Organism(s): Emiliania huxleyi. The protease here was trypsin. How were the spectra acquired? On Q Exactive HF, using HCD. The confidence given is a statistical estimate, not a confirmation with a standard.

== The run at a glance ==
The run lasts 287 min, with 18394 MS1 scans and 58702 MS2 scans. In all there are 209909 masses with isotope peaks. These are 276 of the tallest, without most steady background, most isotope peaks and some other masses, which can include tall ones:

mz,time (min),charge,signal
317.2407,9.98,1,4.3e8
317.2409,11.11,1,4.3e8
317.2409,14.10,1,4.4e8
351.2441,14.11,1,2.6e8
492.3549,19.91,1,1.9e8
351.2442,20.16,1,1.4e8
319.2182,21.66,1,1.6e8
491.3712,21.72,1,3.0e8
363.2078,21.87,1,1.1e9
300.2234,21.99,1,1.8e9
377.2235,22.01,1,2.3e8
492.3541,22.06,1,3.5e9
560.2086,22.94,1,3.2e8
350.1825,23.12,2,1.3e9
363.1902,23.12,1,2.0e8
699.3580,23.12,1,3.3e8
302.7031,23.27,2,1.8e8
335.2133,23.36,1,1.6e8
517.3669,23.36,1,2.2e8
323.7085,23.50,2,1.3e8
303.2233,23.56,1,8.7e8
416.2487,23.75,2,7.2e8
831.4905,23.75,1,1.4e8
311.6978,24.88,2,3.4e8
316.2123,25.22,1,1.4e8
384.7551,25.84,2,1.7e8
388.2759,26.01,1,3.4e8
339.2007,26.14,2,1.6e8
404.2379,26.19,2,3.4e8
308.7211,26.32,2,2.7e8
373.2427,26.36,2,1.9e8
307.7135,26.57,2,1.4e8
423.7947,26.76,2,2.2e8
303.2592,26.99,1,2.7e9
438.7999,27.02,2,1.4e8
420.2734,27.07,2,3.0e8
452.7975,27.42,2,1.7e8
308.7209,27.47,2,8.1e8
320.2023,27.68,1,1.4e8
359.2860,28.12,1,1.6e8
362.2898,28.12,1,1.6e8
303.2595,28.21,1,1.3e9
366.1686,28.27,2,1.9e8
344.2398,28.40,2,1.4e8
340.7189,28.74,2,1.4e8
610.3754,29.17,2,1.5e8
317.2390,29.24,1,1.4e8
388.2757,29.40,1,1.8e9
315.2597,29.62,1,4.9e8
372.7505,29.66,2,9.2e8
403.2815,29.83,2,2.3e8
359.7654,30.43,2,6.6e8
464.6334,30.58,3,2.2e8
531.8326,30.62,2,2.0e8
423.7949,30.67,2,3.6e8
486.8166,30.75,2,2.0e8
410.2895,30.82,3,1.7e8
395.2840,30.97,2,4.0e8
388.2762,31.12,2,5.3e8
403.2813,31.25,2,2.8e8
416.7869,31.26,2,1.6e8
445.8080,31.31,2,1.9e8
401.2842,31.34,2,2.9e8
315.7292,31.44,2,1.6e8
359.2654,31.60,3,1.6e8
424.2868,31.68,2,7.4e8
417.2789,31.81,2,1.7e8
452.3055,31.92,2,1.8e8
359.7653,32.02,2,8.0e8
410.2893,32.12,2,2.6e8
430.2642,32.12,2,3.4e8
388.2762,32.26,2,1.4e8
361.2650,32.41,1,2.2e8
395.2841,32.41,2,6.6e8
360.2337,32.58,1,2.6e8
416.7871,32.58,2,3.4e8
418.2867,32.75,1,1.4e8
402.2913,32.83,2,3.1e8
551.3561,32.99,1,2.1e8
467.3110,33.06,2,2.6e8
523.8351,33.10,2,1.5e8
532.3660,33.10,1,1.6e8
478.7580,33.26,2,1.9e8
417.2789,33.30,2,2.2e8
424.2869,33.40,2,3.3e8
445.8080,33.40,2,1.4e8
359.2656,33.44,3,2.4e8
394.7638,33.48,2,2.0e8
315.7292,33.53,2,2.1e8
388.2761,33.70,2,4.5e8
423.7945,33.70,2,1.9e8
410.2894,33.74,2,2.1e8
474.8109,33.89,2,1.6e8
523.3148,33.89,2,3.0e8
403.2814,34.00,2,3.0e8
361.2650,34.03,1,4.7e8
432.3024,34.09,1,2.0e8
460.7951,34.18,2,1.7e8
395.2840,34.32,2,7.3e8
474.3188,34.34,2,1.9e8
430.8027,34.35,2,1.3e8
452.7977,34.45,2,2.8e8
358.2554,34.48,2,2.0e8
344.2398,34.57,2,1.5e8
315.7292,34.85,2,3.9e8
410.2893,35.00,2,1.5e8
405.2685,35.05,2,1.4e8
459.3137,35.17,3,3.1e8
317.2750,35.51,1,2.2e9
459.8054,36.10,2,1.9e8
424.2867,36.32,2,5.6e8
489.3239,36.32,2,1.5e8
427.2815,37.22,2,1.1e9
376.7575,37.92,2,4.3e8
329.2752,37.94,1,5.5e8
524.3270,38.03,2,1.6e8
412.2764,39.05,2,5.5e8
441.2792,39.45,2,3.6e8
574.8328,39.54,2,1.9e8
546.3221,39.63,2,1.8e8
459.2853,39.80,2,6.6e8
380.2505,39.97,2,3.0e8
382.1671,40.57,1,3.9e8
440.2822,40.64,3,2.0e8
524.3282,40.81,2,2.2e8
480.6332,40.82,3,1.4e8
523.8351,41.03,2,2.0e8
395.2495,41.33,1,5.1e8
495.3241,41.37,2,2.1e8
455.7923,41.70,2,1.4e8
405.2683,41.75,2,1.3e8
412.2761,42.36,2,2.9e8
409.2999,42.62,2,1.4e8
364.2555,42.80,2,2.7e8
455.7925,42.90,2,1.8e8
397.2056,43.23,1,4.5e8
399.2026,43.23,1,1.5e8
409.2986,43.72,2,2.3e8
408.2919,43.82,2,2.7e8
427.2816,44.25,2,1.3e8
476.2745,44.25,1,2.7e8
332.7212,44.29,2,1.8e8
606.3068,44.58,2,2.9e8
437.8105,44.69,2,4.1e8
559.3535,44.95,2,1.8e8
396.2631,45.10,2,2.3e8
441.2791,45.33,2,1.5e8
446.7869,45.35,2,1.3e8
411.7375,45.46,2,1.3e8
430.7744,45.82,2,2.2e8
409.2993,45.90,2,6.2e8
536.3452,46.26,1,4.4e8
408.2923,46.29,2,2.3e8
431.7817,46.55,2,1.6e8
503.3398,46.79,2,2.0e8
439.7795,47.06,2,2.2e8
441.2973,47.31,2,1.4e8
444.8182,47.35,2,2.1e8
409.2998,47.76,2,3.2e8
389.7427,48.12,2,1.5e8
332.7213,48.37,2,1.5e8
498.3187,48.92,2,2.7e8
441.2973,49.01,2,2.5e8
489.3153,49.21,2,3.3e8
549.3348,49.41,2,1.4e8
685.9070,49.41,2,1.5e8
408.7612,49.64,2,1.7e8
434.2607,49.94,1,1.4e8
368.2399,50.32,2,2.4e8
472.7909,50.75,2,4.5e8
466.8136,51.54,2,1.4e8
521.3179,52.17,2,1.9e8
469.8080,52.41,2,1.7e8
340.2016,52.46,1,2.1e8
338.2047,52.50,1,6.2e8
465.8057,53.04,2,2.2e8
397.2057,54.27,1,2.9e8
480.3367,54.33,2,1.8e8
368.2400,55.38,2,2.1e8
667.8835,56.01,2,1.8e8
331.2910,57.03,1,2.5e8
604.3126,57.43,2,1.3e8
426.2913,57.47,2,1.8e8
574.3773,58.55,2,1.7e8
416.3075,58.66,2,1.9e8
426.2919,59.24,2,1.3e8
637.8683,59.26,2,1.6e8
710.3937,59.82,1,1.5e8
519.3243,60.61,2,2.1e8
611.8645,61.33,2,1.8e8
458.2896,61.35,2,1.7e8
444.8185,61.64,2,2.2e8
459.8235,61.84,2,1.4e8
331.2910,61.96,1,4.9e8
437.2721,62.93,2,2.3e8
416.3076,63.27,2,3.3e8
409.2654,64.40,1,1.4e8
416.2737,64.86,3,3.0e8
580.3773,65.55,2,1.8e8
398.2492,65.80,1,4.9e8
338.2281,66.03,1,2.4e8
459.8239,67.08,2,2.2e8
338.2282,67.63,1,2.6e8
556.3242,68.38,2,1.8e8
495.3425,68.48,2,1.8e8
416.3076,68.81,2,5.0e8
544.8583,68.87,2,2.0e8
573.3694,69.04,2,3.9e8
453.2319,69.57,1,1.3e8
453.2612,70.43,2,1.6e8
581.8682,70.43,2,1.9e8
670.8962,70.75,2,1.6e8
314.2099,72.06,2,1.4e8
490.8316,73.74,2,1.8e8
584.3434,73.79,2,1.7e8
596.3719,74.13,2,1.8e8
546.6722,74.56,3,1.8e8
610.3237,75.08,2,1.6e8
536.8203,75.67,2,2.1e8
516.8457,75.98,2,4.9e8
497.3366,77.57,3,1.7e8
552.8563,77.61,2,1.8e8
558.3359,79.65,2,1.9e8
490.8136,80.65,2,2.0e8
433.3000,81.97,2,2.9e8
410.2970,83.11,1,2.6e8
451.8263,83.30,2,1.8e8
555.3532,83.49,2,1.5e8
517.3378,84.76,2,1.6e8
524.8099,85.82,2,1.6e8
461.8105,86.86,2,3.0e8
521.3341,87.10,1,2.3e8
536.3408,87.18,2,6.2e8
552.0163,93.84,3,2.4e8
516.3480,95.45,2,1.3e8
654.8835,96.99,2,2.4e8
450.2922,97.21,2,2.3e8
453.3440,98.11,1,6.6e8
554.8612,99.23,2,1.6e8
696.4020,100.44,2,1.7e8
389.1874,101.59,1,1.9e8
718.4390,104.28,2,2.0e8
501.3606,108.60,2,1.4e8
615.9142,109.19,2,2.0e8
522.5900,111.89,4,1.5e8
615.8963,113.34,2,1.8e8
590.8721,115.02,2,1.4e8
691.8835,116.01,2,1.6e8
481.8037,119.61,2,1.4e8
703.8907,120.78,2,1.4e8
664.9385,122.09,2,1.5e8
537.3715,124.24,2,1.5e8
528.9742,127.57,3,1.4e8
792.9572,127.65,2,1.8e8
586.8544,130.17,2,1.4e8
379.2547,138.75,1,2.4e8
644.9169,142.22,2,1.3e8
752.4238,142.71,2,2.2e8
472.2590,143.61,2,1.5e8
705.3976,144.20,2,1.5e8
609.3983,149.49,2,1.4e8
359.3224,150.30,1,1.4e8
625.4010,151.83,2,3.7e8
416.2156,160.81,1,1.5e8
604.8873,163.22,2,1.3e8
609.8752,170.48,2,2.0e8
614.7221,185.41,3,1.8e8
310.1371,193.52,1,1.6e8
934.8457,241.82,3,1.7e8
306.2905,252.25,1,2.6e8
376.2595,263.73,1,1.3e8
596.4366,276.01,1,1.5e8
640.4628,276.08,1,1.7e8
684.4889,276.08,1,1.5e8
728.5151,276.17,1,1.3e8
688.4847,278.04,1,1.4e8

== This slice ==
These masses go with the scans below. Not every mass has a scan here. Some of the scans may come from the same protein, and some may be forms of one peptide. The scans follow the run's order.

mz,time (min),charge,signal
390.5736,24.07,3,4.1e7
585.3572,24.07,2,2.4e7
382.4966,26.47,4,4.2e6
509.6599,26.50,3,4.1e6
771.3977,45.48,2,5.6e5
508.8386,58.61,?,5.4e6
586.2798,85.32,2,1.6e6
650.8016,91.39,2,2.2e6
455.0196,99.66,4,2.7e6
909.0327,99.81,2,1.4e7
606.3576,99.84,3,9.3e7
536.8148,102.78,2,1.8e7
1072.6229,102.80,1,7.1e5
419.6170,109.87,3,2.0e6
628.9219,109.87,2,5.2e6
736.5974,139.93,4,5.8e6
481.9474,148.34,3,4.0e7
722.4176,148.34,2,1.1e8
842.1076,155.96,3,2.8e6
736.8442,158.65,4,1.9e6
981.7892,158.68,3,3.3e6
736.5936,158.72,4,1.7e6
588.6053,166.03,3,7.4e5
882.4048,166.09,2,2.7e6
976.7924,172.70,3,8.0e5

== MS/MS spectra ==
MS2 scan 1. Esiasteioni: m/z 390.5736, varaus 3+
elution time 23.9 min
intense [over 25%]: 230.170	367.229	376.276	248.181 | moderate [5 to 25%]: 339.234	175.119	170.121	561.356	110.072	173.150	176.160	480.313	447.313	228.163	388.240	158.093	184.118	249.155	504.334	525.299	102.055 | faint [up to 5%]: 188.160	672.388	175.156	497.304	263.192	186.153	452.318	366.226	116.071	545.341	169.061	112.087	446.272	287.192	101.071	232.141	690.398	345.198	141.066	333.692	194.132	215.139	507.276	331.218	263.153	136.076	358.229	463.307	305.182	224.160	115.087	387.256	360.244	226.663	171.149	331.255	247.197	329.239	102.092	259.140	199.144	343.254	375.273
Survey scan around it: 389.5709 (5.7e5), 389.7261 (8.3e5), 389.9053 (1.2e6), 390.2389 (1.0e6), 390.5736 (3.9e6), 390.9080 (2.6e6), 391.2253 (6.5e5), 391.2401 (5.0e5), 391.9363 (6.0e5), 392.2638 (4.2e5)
Peptide call: (tmt)-HIEGGAK(tmt) - 99%
Fragment ions: 102.055 imm. E, 110.072 imm. H, 184.118 b(1)++, 224.160 y(2)++, 230.170 whole tag, 305.182 b(3)++, 333.692 b(4)++, 339.234 a(1), 367.229 b(1), 376.276 y(1), 447.313 y(2), 452.318 a(2), 480.313 b(2), 504.334 y(3), 561.356 y(4), 672.388 y(5)-H2O, 690.398 y(5)

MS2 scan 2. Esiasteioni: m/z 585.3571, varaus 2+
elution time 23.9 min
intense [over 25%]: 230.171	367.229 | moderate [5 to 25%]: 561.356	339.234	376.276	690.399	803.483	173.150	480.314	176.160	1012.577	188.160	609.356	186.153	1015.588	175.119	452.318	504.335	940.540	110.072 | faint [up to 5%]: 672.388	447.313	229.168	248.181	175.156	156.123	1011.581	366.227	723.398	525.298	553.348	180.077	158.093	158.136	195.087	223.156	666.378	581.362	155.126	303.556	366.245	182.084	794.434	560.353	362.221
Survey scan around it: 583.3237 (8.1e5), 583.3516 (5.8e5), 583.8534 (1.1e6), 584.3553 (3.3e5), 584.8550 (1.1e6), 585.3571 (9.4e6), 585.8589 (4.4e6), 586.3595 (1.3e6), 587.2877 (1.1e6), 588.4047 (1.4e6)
The same neutral mass as scan 1, in a different charge state and at about the same time. Shared peaks include scan 1's b(1), b(2), y(1), y(2), y(3), y(4) and y(5).
Peptide call: (tmt)-HIEGGAK(tmt) - 99%
Fragment ions: 110.072 imm. H, 230.171 whole tag, 339.234 a(1), 367.229 b(1), 376.276 y(1), 447.313 y(2), 452.318 a(2), 480.314 b(2), 504.335 y(3), 561.356 y(4), 581.362 a(3), 609.356 b(3), 666.378 b(4), 672.388 y(5)-H2O, 690.399 y(5), 723.398 b(5), 794.434 b(6), 803.483 y(6)

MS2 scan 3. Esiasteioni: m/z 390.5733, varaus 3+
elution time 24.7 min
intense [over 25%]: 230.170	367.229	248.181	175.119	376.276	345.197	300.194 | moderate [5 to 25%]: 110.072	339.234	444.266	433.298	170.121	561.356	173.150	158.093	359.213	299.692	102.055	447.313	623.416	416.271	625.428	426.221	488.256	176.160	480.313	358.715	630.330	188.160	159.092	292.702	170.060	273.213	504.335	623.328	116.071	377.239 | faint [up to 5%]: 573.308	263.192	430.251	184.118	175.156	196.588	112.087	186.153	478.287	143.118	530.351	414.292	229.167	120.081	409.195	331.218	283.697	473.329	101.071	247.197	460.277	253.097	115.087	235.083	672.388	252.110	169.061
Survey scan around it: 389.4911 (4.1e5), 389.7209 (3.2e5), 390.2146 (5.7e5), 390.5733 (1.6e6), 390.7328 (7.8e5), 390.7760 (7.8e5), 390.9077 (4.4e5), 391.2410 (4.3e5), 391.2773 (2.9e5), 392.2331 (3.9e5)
The same precursor as scan 1. Shared peaks include scan 1's b(1), b(1)++, b(2), y(1), y(2), y(3) and y(4).
Peptide call: (tmt)-HIEGGAK(tmt) - 99%
Fragment ions: 102.055 imm. E, 110.072 imm. H, 184.118 b(1)++, 230.170 whole tag, 339.234 a(1), 367.229 b(1), 376.276 y(1), 447.313 y(2), 480.313 b(2), 504.335 y(3), 561.356 y(4), 672.388 y(5)-H2O

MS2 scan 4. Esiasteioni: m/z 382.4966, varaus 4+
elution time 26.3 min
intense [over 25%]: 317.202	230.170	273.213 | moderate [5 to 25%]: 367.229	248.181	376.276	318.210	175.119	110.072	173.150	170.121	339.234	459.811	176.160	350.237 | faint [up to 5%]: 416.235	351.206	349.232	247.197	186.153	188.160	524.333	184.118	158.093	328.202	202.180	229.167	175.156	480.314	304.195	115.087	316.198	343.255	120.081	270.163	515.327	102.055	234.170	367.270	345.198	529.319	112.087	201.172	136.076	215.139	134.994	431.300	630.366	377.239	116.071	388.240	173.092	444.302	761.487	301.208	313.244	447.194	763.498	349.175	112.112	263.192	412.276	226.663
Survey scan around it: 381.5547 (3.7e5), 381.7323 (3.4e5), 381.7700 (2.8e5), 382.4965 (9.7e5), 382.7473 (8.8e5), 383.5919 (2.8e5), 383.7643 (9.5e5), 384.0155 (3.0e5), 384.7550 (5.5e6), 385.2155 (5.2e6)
Against scan 2, the neutral mass is about 357.26 Da heavier. Recurring here: scan 2's b(1), b(2) and y(1).
Peptide call: (tmt)-HIEGGAK(tmt)K(tmt) - 99%
Fragment ions: 102.055 imm. E, 110.072 imm. H, 184.118 b(1)++, 230.170 whole tag, 339.234 a(1), 367.229 b(1), 367.270 y(2)++, 376.276 y(1), 431.300 y(4)++, 459.811 y(5)++, 480.314 b(2), 515.327 y(6)-H2O++, 524.333 y(6)++

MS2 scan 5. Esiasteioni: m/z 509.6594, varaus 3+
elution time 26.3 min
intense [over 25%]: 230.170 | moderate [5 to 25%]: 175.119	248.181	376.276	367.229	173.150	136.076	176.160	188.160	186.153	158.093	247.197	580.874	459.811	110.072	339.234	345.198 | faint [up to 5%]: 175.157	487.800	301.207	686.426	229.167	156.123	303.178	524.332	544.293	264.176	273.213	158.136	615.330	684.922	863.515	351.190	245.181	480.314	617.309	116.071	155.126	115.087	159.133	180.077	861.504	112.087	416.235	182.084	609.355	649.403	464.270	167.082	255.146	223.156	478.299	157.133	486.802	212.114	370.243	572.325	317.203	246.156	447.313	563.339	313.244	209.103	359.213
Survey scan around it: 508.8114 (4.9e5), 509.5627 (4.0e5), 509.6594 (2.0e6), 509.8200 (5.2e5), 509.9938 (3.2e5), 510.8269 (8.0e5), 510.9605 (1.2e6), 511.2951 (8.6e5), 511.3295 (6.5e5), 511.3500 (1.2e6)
Same neutral mass as scan 4, in a different charge state and at about the same time. Recurring here: scan 4's b(1), b(2), y(1), y(5)++ and y(6)++.
Peptide call: (tmt)-HIEGGAK(tmt)K(tmt) - 95%
Fragment ions: 110.072 imm. H, 230.170 whole tag, 339.234 a(1), 367.229 b(1), 376.276 y(1), 459.811 y(5)++, 480.314 b(2), 524.332 y(6)++, 580.874 y(7)++, 609.355 b(3)

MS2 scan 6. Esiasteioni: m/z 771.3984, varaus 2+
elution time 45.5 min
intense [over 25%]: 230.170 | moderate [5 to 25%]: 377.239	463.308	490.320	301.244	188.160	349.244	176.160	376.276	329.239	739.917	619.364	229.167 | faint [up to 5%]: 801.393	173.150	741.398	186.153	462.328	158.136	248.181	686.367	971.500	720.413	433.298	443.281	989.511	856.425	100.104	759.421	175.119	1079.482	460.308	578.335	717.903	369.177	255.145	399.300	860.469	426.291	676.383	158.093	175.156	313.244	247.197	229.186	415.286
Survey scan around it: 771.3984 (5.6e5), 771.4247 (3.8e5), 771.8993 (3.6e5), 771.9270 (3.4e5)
Peptide call: (tmt)-VNQDDYDSK(tmt) - 99%
Fragment ions: 230.170 whole tag, 301.244 a(1), 329.239 b(1), 376.276 y(1), 415.286 a(2), 443.281 b(2), 463.308 y(2), 578.335 y(3), 686.367 b(4), 741.398 y(4), 801.393 b(5), 856.425 y(5), 1079.482 b(7)

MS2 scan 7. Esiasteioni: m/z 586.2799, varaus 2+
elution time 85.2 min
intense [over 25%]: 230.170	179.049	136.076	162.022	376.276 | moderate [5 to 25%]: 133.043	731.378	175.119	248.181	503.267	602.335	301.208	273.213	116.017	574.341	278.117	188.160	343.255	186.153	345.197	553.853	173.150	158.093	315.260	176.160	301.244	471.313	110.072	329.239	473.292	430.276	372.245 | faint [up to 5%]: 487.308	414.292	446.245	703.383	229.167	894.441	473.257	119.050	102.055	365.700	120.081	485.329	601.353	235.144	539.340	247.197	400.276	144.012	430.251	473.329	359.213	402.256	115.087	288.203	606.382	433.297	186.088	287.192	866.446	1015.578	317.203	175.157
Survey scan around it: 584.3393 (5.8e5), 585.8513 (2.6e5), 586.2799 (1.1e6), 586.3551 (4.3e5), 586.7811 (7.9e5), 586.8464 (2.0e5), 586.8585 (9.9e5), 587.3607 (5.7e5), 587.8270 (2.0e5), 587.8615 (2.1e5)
Peptide call: (tmt)-DTGVEYVC(cam) - 99%
Fragment ions: 102.055 imm. E, 133.043 imm. C(cam), 136.076 imm. Y, 179.049 y(1), 230.170 whole tag, 278.117 y(2), 317.203 a(1), 345.197 b(1), 446.245 b(2), 503.267 b(3), 574.341 a(4), 602.335 b(4), 703.383 a(5), 731.378 b(5), 866.446 a(6), 894.441 b(6)

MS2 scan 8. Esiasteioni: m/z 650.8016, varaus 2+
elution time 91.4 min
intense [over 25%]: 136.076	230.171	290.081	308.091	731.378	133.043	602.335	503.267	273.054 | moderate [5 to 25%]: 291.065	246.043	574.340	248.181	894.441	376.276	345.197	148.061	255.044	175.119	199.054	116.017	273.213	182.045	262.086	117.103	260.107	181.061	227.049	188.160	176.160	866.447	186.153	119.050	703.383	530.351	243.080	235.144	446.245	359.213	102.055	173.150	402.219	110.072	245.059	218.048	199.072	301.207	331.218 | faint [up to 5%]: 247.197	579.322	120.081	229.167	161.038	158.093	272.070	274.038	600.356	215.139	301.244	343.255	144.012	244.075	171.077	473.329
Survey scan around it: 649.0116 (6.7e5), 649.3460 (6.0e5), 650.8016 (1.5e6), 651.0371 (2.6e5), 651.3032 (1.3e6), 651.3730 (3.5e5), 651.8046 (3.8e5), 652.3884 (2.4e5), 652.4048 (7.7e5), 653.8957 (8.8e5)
Compared with scan 7, the neutral mass is about 129.04 Da heavier. Shared peaks include that scan's b(1), b(2), b(3), b(4), b(5) and b(6). Shifted by that mass: scan 7's y(1) to 308.091 (y(2) here).
Peptide call: (tmt)-DTGVEYVC(cam)E - 99%
Fragment ions: 102.055 imm. E, 133.043 imm. C(cam), 136.076 imm. Y, 148.061 y(1), 230.171 whole tag, 260.107 int VC(cam), 290.081 y(2)-H2O, 308.091 y(2), 345.197 b(1), 446.245 b(2), 503.267 b(3), 574.340 a(4), 602.335 b(4), 703.383 a(5), 731.378 b(5), 866.447 a(6), 894.441 b(6)

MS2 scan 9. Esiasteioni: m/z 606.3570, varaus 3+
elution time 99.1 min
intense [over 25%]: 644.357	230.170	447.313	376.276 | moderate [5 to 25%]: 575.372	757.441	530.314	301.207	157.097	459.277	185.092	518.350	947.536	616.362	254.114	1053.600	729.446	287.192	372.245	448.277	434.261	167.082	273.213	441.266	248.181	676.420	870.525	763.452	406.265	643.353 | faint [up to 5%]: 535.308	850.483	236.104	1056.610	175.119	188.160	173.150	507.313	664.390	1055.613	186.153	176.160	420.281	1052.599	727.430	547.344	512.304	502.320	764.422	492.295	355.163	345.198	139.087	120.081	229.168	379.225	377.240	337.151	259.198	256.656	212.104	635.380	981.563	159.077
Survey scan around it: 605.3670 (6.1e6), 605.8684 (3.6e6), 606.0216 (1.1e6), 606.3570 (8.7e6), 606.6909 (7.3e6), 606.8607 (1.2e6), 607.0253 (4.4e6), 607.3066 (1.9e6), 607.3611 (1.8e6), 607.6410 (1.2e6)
Peptide call: (tmt)-AASANIIPSSTGAAK(tmt) - 99%
Fragment ions: 157.097 int PS-CO, 159.077 int AS, 167.082 int PS-H2O, 185.092 int PS, 230.170 whole tag, 273.213 a(1), 301.207 b(1), 372.245 b(2), 376.276 y(1), 441.266 b(3)-H2O, 447.313 y(2), 459.277 b(3), 502.320 a(4), 512.304 b(4)-H2O, 518.350 y(3), 530.314 b(4), 575.372 y(4), 616.362 a(5), 644.357 b(5), 676.420 y(5), 729.446 a(6), 757.441 b(6), 763.452 y(6), 850.483 y(7), 870.525 b(7), 947.536 y(8)

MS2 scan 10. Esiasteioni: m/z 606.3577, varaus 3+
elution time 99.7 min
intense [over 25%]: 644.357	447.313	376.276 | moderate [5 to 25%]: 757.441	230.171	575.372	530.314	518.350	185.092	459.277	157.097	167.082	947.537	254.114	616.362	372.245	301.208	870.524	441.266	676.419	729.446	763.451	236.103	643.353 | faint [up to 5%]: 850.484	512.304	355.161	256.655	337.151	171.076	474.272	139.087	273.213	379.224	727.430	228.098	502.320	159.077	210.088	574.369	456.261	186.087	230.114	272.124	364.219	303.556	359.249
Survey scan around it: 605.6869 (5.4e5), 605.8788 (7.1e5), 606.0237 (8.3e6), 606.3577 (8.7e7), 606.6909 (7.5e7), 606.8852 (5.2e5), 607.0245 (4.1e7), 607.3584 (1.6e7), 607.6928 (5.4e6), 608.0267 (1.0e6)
The same precursor as scan 9. The peaks in common include scan 9's y(1), y(2), y(3), y(4), y(5), y(6), y(7) and y(8).
Peptide call: (tmt)-AASANIIPSSTGAAK(tmt) - 99%
Fragment ions: 157.097 int PS-CO, 159.077 int AS, 167.082 int PS-H2O, 185.092 int PS, 186.087 int AN, 230.114 int ASA, 230.171 whole tag, 254.114 int PSS-H2O, 272.124 int PSS, 273.213 a(1), 301.208 b(1), 359.249 y(1)-NH3, 372.245 b(2), 376.276 y(1), 441.266 b(3)-H2O, 447.313 y(2), 459.277 b(3), 474.272 y(8)++, 502.320 a(4), 512.304 b(4)-H2O, 518.350 y(3), 530.314 b(4), 575.372 y(4), 616.362 a(5), 644.357 b(5), 676.419 y(5), 729.446 a(6), 757.441 b(6), 763.451 y(6), 850.484 y(7), 870.524 b(7), 947.537 y(8)

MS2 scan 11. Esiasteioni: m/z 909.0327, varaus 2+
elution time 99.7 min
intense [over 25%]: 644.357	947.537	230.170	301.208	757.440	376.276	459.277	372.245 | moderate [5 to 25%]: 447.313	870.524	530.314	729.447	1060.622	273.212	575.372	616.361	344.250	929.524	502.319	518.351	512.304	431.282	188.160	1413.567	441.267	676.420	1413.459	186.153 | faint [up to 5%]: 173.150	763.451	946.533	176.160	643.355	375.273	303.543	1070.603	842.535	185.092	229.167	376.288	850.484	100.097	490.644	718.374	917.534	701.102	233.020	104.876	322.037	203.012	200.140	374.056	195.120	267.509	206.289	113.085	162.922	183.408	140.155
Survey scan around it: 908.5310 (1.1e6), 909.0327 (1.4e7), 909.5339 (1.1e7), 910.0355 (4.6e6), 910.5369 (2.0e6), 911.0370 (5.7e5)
The same neutral mass as scan 10, in a different charge state and at about the same time. Recurring here: scan 10's y(1), y(2), y(3), y(4), y(5), y(6), y(7) and y(8).
Peptide call: (tmt)-AASANIIPSSTGAAK(tmt) - 99%
Fragment ions: 185.092 int PS, 230.170 whole tag, 273.212 a(1), 301.208 b(1), 344.250 a(2), 372.245 b(2), 376.276 y(1), 431.282 a(3), 441.267 b(3)-H2O, 447.313 y(2), 459.277 b(3), 502.319 a(4), 512.304 b(4)-H2O, 518.351 y(3), 530.314 b(4), 575.372 y(4), 616.361 a(5), 644.357 b(5), 676.420 y(5), 729.447 a(6), 757.440 b(6), 763.451 y(6), 842.535 a(7), 850.484 y(7), 870.524 b(7), 929.524 y(8)-H2O, 947.537 y(8), 1060.622 y(9)

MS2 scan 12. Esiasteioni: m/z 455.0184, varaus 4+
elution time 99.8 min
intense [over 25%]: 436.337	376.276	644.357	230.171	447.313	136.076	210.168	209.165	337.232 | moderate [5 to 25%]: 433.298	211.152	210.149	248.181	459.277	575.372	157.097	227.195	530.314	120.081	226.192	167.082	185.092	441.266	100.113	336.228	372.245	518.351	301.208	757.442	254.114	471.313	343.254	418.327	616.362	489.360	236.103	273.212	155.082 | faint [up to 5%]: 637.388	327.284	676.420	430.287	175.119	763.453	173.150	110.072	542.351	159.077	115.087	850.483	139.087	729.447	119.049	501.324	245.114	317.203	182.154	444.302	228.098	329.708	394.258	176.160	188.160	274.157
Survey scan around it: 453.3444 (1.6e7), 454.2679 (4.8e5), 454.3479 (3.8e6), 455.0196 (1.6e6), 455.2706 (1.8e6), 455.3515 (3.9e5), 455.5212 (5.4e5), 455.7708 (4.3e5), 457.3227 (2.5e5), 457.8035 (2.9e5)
Same neutral mass as scan 9, at another charge. Shared peaks include that scan's b(6), y(1), y(2), y(3), y(4), y(5), y(6) and y(7).
Peptide call: (tmt)-AASANIIPSSTGAAK(tmt) - 99%
Fragment ions: 230.171 whole tag, 273.212 a(1), 301.208 b(1), 329.708 y(5)-H2O++, 372.245 b(2), 376.276 y(1), 430.287 y(2)-NH3, 441.266 b(3)-H2O, 447.313 y(2), 459.277 b(3), 501.324 y(3)-NH3, 518.351 y(3), 530.314 b(4), 575.372 y(4), 616.362 a(5), 644.357 b(5), 676.420 y(5), 729.447 a(6), 757.442 b(6), 763.453 y(6), 850.483 y(7)

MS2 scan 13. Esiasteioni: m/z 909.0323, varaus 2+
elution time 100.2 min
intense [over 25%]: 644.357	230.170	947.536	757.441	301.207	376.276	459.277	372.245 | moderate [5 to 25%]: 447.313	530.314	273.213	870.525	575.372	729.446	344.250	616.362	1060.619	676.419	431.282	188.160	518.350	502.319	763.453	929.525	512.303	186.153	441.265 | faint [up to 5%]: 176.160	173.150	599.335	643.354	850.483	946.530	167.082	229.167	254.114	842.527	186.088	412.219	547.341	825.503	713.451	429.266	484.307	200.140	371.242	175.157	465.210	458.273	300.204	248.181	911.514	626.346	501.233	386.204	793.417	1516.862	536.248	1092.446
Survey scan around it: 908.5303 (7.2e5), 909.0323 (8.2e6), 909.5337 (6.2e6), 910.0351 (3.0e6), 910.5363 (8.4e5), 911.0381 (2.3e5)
Same precursor as scan 11. Recurring here: that scan's y(2), y(3), y(4), y(5), y(6), y(7), y(8) and y(9).
Peptide call: (tmt)-AASANIIPSSTGAAK(tmt) - 99%
Fragment ions: 186.088 int AN, 230.170 whole tag, 273.213 a(1), 301.207 b(1), 344.250 a(2), 372.245 b(2), 376.276 y(1), 386.204 int SANI, 431.282 a(3), 441.265 b(3)-H2O, 447.313 y(2), 459.277 b(3), 501.233 int PSSTGA, 502.319 a(4), 512.303 b(4)-H2O, 518.350 y(3), 530.314 b(4), 575.372 y(4), 616.362 a(5), 626.346 b(5)-H2O, 644.357 b(5), 676.419 y(5), 729.446 a(6), 757.441 b(6), 763.453 y(6), 842.527 a(7), 850.483 y(7), 870.525 b(7), 929.525 y(8)-H2O, 947.536 y(8), 1060.619 y(9), 1516.862 y(14)

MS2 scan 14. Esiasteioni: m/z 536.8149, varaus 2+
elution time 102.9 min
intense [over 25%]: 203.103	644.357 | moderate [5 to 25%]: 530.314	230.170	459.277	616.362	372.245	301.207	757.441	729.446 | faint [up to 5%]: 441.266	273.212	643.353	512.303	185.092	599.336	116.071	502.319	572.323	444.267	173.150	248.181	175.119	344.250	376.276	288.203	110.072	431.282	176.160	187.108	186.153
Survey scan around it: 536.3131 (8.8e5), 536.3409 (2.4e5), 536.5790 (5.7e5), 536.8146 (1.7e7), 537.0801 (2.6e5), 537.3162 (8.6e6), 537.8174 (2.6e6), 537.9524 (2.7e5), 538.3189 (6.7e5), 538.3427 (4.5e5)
Relative to scan 12, this peptide measures about 744.43 Da lighter. Recurring here: that scan's b(1), b(2), b(3), b(4), b(5) and b(6).
Peptide call: (tmt)-AASANIIPS - 99%
Fragment ions: 185.092 y(2)-H2O, 203.103 y(2), 230.170 whole tag, 273.212 a(1), 301.207 b(1), 344.250 a(2), 372.245 b(2), 431.282 a(3), 441.266 b(3)-H2O, 459.277 b(3), 502.319 a(4), 512.303 b(4)-H2O, 530.314 b(4), 616.362 a(5), 644.357 b(5), 729.446 a(6), 757.441 b(6)

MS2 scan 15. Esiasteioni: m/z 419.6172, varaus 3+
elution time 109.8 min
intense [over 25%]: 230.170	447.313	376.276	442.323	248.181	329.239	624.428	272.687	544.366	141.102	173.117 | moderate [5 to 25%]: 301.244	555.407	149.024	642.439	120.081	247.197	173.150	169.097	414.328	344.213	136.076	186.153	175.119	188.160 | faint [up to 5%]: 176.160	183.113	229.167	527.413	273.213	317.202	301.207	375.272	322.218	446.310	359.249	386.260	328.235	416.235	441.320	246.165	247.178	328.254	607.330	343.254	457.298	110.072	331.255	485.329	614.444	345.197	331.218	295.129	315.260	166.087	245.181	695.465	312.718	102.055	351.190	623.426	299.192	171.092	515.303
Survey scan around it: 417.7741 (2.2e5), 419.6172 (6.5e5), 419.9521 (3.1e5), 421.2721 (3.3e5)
Peptide call: (tmt)-VIISAPAK(tmt) - 99%
Fragment ions: 141.102 int AP-CO, 169.097 int AP, 230.170 whole tag, 272.687 y(3)++, 301.244 a(1), 329.239 b(1), 359.249 y(1)-NH3, 376.276 y(1), 414.328 a(2), 442.323 b(2), 447.313 y(2), 527.413 a(3), 544.366 y(3), 555.407 b(3), 614.444 a(4), 624.428 b(4)-H2O, 642.439 b(4), 695.465 b(5)-H2O

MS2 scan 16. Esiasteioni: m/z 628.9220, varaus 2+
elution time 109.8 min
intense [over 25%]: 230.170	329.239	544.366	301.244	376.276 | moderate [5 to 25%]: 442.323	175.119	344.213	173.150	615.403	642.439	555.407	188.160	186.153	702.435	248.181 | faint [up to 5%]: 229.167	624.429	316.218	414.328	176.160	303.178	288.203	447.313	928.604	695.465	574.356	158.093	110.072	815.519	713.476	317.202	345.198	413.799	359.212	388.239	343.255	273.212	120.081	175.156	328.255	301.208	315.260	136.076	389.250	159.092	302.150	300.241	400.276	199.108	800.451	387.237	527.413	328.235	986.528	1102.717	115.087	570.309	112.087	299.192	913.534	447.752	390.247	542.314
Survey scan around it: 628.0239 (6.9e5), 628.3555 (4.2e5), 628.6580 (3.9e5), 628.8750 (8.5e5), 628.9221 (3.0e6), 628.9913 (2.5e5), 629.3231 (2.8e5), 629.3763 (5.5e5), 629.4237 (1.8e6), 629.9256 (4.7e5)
Same neutral mass as scan 15, at another charge and at about the same time. Shared peaks include scan 15's b(1), b(2), b(3), b(4), y(1), y(2) and y(3).
Peptide call: (tmt)-VIISAPAK(tmt) - 99%
Fragment ions: 230.170 whole tag, 301.244 a(1), 329.239 b(1), 376.276 y(1), 414.328 a(2), 442.323 b(2), 447.313 y(2), 527.413 a(3), 544.366 y(3), 555.407 b(3), 615.403 y(4), 624.429 b(4)-H2O, 642.439 b(4), 695.465 b(5)-H2O, 702.435 y(5), 713.476 b(5), 815.519 y(6), 928.604 y(7)

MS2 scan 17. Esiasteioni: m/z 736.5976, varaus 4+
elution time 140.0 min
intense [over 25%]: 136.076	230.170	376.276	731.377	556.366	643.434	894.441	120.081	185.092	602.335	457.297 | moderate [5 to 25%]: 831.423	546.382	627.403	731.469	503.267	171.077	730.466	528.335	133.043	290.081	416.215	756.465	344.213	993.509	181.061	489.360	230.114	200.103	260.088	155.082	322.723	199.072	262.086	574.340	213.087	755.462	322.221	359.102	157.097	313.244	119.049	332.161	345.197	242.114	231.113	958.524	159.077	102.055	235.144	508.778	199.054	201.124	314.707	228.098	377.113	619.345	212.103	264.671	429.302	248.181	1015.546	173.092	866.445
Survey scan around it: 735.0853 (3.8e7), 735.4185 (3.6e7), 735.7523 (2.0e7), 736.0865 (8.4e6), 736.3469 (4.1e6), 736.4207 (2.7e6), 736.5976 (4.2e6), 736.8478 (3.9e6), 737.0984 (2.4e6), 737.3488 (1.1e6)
Compared with scan 8, the neutral mass is about 1642.77 Da heavier. Shared peaks include that scan's b(1), b(3), b(4), b(5) and b(6).
Peptide call: (tmt)-DTGVEYVC(cam)ESTGAFTTTPDC(cam)M(ox)K(tmt) - 90%
Fragment ions: 102.055 imm. E, 120.081 imm. F, 133.043 imm. C(cam), 136.076 imm. Y, 212.103 int TGA-H2O, 230.114 int TGA, 230.170 whole tag, 345.197 b(1), 359.102 int C(cam)ES-H2O, 376.276 y(1), 377.113 int C(cam)ES, 503.267 b(3), 574.340 a(4), 602.335 b(4), 619.345 y(3)-CH4SO, 731.377 b(5), 831.423 y(5)-CH4SO, 866.445 a(6), 894.441 b(6), 993.509 b(7)
Probably co-isolated: (tmt)-NLVAQSDGATSSISPGLK(tmt), 3+, precursor 735.08. Ions: 457.297 b(2), 489.360 y(2), 546.382 y(3), 556.366 b(3), 627.403 b(4), 643.434 y(4), 730.466 y(5), 755.462 b(5)

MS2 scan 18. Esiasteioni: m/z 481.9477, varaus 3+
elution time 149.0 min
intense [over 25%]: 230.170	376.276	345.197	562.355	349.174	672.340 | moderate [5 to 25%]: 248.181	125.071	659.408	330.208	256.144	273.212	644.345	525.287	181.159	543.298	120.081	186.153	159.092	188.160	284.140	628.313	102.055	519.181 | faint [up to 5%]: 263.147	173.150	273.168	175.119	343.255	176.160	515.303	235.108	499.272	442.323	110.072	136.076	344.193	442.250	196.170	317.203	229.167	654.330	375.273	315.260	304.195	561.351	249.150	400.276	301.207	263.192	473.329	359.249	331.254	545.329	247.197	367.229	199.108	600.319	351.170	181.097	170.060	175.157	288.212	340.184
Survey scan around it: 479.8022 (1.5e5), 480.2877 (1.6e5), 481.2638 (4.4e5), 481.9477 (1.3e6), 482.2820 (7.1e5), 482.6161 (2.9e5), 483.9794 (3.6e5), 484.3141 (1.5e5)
Peptide call: (tmt)-DPTEIPWK(tmt) - 99%
Fragment ions: 102.055 imm. E, 159.092 imm. W, 181.097 int PT-H2O, 199.108 int PT, 230.170 whole tag, 256.144 int PW-CO, 273.168 y(2)-NH3++, 284.140 int PW, 317.203 a(1), 330.208 y(3)++, 340.184 int EIP, 345.197 b(1), 359.249 y(1)-NH3, 376.276 y(1), 442.250 b(2), 515.303 a(3), 525.287 b(3)-H2O, 543.298 b(3), 545.329 y(2)-NH3, 562.355 y(2), 644.345 a(4), 654.330 b(4)-H2O, 659.408 y(3), 672.340 b(4)

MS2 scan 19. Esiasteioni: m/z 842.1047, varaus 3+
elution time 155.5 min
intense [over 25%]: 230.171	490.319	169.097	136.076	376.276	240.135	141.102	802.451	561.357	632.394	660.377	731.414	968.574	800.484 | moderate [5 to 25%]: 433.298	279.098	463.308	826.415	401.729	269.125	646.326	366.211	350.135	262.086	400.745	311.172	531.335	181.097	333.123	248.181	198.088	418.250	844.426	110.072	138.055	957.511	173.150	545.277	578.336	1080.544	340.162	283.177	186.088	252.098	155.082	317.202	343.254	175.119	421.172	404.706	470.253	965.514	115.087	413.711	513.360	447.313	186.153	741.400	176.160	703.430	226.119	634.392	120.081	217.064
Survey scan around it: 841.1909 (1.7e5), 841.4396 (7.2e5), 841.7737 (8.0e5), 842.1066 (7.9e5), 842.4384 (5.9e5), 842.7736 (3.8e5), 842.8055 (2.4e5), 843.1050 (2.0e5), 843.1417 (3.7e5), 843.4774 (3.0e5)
Against scan 6, this peptide measures about 982.51 Da heavier. Recurring here: that scan's y(1), y(2), y(3) and y(4).
Peptide call: (tmt)-DAETPTLVVGVNQDDYDSK(tmt) - 85%
Fragment ions: 136.076 imm. Y, 230.171 whole tag, 317.202 a(1), 376.276 y(1), 463.308 y(2), 545.277 b(3), 578.336 y(3), 646.326 b(4), 741.400 y(4), 826.415 b(6)-H2O, 844.426 b(6), 957.511 b(7)

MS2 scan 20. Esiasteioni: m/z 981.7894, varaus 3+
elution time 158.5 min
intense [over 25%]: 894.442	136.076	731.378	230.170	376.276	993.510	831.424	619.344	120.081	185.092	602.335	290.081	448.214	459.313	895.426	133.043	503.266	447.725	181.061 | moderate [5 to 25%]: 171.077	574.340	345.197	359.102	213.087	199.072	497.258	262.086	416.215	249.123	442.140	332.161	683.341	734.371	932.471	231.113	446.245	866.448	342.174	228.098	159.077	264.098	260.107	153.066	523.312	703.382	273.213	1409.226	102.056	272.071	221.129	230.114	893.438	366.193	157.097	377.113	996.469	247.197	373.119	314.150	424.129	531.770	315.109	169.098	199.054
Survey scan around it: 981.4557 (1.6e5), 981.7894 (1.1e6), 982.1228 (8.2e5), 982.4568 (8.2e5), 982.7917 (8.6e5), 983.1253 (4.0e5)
Same neutral mass as scan 17, at another charge, but 18 min later. The peaks in common include that scan's b(1), b(3), b(4), b(5), b(6), b(7) and y(1).
Peptide call: (tmt)-DTGVEYVC(cam)ESTGAFTTTPDC(cam)M(ox)K(tmt) - 99%
Fragment ions: 102.056 imm. E, 120.081 imm. F, 133.043 imm. C(cam), 136.076 imm. Y, 157.097 int GV, 159.077 int TG, 185.092 int PD-CO, 213.087 int PD, 221.129 int FT-CO, 230.114 int TGA, 230.170 whole tag, 231.113 int FT-H2O, 249.123 int FT, 260.107 int VC(cam), 262.086 int C(cam)E-CO, 272.071 int C(cam)E-H2O, 290.081 int C(cam)E, 342.174 y(3)++, 345.197 b(1), 359.102 int C(cam)ES-H2O, 373.119 int PDC(cam), 376.276 y(1), 377.113 int C(cam)ES, 416.215 y(5)-CH4SO++, 446.245 b(2), 448.214 y(5)++, 459.313 y(2)-CH4SO, 503.266 b(3), 523.312 y(2), 574.340 a(4), 602.335 b(4), 619.344 y(3)-CH4SO, 683.341 y(3), 703.382 a(5), 731.378 b(5), 734.371 y(4)-CH4SO, 831.424 y(5)-CH4SO, 866.448 a(6), 894.442 b(6), 895.426 y(5), 932.471 y(6)-CH4SO, 993.510 b(7), 996.469 y(6)

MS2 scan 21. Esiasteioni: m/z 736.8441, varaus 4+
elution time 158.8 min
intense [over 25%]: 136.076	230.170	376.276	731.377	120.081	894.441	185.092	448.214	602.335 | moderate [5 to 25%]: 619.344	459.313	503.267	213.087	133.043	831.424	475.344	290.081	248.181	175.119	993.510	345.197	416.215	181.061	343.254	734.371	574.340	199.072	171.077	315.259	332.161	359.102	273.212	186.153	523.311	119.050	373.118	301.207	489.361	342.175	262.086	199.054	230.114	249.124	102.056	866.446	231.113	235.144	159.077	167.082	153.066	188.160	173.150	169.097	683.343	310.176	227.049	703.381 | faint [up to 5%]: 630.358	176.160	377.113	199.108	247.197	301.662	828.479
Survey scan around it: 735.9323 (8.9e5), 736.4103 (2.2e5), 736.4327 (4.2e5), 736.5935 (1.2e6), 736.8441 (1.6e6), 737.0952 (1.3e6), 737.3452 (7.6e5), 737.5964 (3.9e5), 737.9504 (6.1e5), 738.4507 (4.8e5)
Peptide call: (tmt)-DTGVEYVC(cam)ESTGAFTTTPDC(cam)M(ox)K(tmt) at M+1 - 90%
Fragment ions: 102.056 imm. E, 120.081 imm. F, 133.043 imm. C(cam), 136.076 imm. Y, 159.077 int TG, 185.092 int PD-CO, 199.108 int TP, 213.087 int PD, 230.114 int TGA, 230.170 whole tag, 231.113 int FT-H2O, 249.124 int FT, 262.086 int C(cam)E-CO, 290.081 int C(cam)E, 310.176 y(3)-CH4SO++, 342.175 y(3)++, 345.197 b(1), 359.102 int C(cam)ES-H2O, 373.118 int PDC(cam), 376.276 y(1), 377.113 int C(cam)ES, 416.215 y(5)-CH4SO++, 448.214 y(5)++, 459.313 y(2)-CH4SO, 503.267 b(3), 523.311 y(2), 574.340 a(4), 602.335 b(4), 619.344 y(3)-CH4SO, 683.343 y(3), 703.381 a(5), 731.377 b(5), 734.371 y(4)-CH4SO, 831.424 y(5)-CH4SO, 866.446 a(6), 894.441 b(6), 993.510 b(7)

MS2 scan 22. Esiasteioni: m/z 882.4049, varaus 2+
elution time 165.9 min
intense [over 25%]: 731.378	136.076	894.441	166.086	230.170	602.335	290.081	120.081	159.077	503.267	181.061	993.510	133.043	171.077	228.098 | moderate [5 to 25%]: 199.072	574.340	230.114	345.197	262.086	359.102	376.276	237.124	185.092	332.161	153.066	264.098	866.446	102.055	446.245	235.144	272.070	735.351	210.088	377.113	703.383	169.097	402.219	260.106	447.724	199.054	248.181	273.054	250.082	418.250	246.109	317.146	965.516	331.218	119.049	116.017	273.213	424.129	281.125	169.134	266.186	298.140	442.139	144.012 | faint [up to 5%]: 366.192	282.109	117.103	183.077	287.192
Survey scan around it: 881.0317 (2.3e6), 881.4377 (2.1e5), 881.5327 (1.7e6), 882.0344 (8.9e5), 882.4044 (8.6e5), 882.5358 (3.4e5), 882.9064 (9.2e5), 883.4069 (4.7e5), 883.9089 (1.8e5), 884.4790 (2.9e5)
Against scan 8, the neutral mass is about 463.21 Da heavier. Shared peaks include that scan's b(1), b(2), b(3), b(4), b(5) and b(6).
Peptide call: (tmt)-DTGVEYVC(cam)ESTGAF - 99%
Fragment ions: 102.055 imm. E, 120.081 imm. F, 133.043 imm. C(cam), 136.076 imm. Y, 159.077 int TG, 166.086 y(1), 228.098 int STG-H2O, 230.114 int TGA, 230.170 whole tag, 237.124 y(2), 246.109 int STG, 260.106 int VC(cam), 262.086 int C(cam)E-CO, 272.070 int C(cam)E-H2O, 290.081 int C(cam)E, 317.146 int STGA, 345.197 b(1), 359.102 int C(cam)ES-H2O, 377.113 int C(cam)ES, 418.250 a(2), 446.245 b(2), 503.267 b(3), 574.340 a(4), 602.335 b(4), 703.383 a(5), 731.378 b(5), 866.446 a(6), 894.441 b(6), 965.516 a(7), 993.510 b(7)

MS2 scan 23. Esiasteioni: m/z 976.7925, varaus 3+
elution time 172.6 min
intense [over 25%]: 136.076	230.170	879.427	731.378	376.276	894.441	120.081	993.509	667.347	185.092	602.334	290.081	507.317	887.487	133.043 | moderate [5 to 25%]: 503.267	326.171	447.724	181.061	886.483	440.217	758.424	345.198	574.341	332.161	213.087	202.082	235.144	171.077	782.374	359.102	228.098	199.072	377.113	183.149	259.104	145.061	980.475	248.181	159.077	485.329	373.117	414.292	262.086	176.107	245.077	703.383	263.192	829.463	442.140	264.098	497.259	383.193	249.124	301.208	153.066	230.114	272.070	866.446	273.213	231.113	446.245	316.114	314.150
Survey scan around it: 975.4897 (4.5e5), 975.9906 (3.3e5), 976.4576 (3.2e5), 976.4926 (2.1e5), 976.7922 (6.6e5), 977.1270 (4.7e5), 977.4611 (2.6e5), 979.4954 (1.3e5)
Peptide call: (tmt)-DTGVEYVC(cam)ESTGAFTTTPDC(cam)MK(tmt) at M+1 - 99%
Fragment ions: 120.081 imm. F, 133.043 imm. C(cam), 136.076 imm. Y, 159.077 int TG, 185.092 int PD-CO, 213.087 int PD, 230.114 int TGA, 230.170 whole tag, 231.113 int FT-H2O, 249.124 int FT, 262.086 int C(cam)E-CO, 272.070 int C(cam)E-H2O, 290.081 int C(cam)E, 345.198 b(1), 359.102 int C(cam)ES-H2O, 373.117 int PDC(cam), 376.276 y(1), 377.113 int C(cam)ES, 440.217 y(5)++, 446.245 b(2), 503.267 b(3), 507.317 y(2), 574.341 a(4), 602.334 b(4), 667.347 y(3), 703.383 a(5), 731.378 b(5), 782.374 y(4), 866.446 a(6), 879.427 y(5), 894.441 b(6), 980.475 y(6), 993.509 b(7)

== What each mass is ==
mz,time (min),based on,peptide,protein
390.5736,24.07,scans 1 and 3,(tmt)-HIEGGAK(tmt),Glyceraldehyde 3-phosphate dehydrogenase NAD(P) binding domain-containing protein (R1F431)
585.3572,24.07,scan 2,(tmt)-HIEGGAK(tmt),Glyceraldehyde 3-phosphate dehydrogenase NAD(P) binding domain-containing protein (R1F431)
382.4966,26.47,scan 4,(tmt)-HIEGGAK(tmt)K(tmt),Glyceraldehyde 3-phosphate dehydrogenase NAD(P) binding domain-containing protein (R1F431)
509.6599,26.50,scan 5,(tmt)-HIEGGAK(tmt)K(tmt),Glyceraldehyde 3-phosphate dehydrogenase NAD(P) binding domain-containing protein (R1F431)
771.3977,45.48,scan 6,(tmt)-VNQDDYDSK(tmt),Glyceraldehyde 3-phosphate dehydrogenase NAD(P) binding domain-containing protein (R1F431)
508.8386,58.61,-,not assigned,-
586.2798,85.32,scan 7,(tmt)-DTGVEYVC(cam),Glyceraldehyde 3-phosphate dehydrogenase NAD(P) binding domain-containing protein (R1F431)
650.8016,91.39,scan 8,(tmt)-DTGVEYVC(cam)E,Glyceraldehyde 3-phosphate dehydrogenase NAD(P) binding domain-containing protein (R1F431)
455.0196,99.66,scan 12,(tmt)-AASANIIPSSTGAAK(tmt),Glyceraldehyde 3-phosphate dehydrogenase NAD(P) binding domain-containing protein (R1F431)
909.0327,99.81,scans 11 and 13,(tmt)-AASANIIPSSTGAAK(tmt),Glyceraldehyde 3-phosphate dehydrogenase NAD(P) binding domain-containing protein (R1F431)
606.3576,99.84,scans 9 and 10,(tmt)-AASANIIPSSTGAAK(tmt),Glyceraldehyde 3-phosphate dehydrogenase NAD(P) binding domain-containing protein (R1F431)
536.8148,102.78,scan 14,(tmt)-AASANIIPS,Glyceraldehyde 3-phosphate dehydrogenase NAD(P) binding domain-containing protein (R1F431)
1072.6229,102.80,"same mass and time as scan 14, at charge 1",(tmt)-AASANIIPS,Glyceraldehyde 3-phosphate dehydrogenase NAD(P) binding domain-containing protein (R1F431)
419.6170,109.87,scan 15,(tmt)-VIISAPAK(tmt),Glyceraldehyde 3-phosphate dehydrogenase NAD(P) binding domain-containing protein (R1F431)
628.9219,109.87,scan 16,(tmt)-VIISAPAK(tmt),Glyceraldehyde 3-phosphate dehydrogenase NAD(P) binding domain-containing protein (R1F431)
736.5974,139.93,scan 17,(tmt)-DTGVEYVC(cam)ESTGAFTTTPDC(cam)M(ox)K(tmt),Glyceraldehyde 3-phosphate dehydrogenase NAD(P) binding domain-containing protein (R1F431)
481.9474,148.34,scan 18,(tmt)-DPTEIPWK(tmt),Glyceraldehyde 3-phosphate dehydrogenase NAD(P) binding domain-containing protein (R1F431)
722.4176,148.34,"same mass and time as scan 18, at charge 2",(tmt)-DPTEIPWK(tmt),Glyceraldehyde 3-phosphate dehydrogenase NAD(P) binding domain-containing protein (R1F431)
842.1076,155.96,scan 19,(tmt)-DAETPTLVVGVNQDDYDSK(tmt),Glyceraldehyde 3-phosphate dehydrogenase NAD(P) binding domain-containing protein (R1F431)
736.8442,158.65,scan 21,(tmt)-DTGVEYVC(cam)ESTGAFTTTPDC(cam)M(ox)K(tmt) at M+1,Glyceraldehyde 3-phosphate dehydrogenase NAD(P) binding domain-containing protein (R1F431)
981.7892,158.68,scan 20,(tmt)-DTGVEYVC(cam)ESTGAFTTTPDC(cam)M(ox)K(tmt),Glyceraldehyde 3-phosphate dehydrogenase NAD(P) binding domain-containing protein (R1F431)
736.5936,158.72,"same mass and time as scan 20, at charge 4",(tmt)-DTGVEYVC(cam)ESTGAFTTTPDC(cam)M(ox)K(tmt),Glyceraldehyde 3-phosphate dehydrogenase NAD(P) binding domain-containing protein (R1F431)
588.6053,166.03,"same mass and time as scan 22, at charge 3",(tmt)-DTGVEYVC(cam)ESTGAF,Glyceraldehyde 3-phosphate dehydrogenase NAD(P) binding domain-containing protein (R1F431)
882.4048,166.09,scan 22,(tmt)-DTGVEYVC(cam)ESTGAF,Glyceraldehyde 3-phosphate dehydrogenase NAD(P) binding domain-containing protein (R1F431)
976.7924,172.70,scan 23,(tmt)-DTGVEYVC(cam)ESTGAFTTTPDC(cam)MK(tmt) at M+1,Glyceraldehyde 3-phosphate dehydrogenase NAD(P) binding domain-containing protein (R1F431)

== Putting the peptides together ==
- Scans 1, 2, 3, 4, 5, 6, 7, 8, 9, 10, 11, 12, 13, 14, 15, 16, 17, 18, 19, 20, 21, 22 and 23: 12 peptides of Glyceraldehyde 3-phosphate dehydrogenase NAD(P) binding domain-containing protein (EMIHUDRAFT_421124, R1F431). These scans cover residues 102-166 and 195-209 of its 339 residues.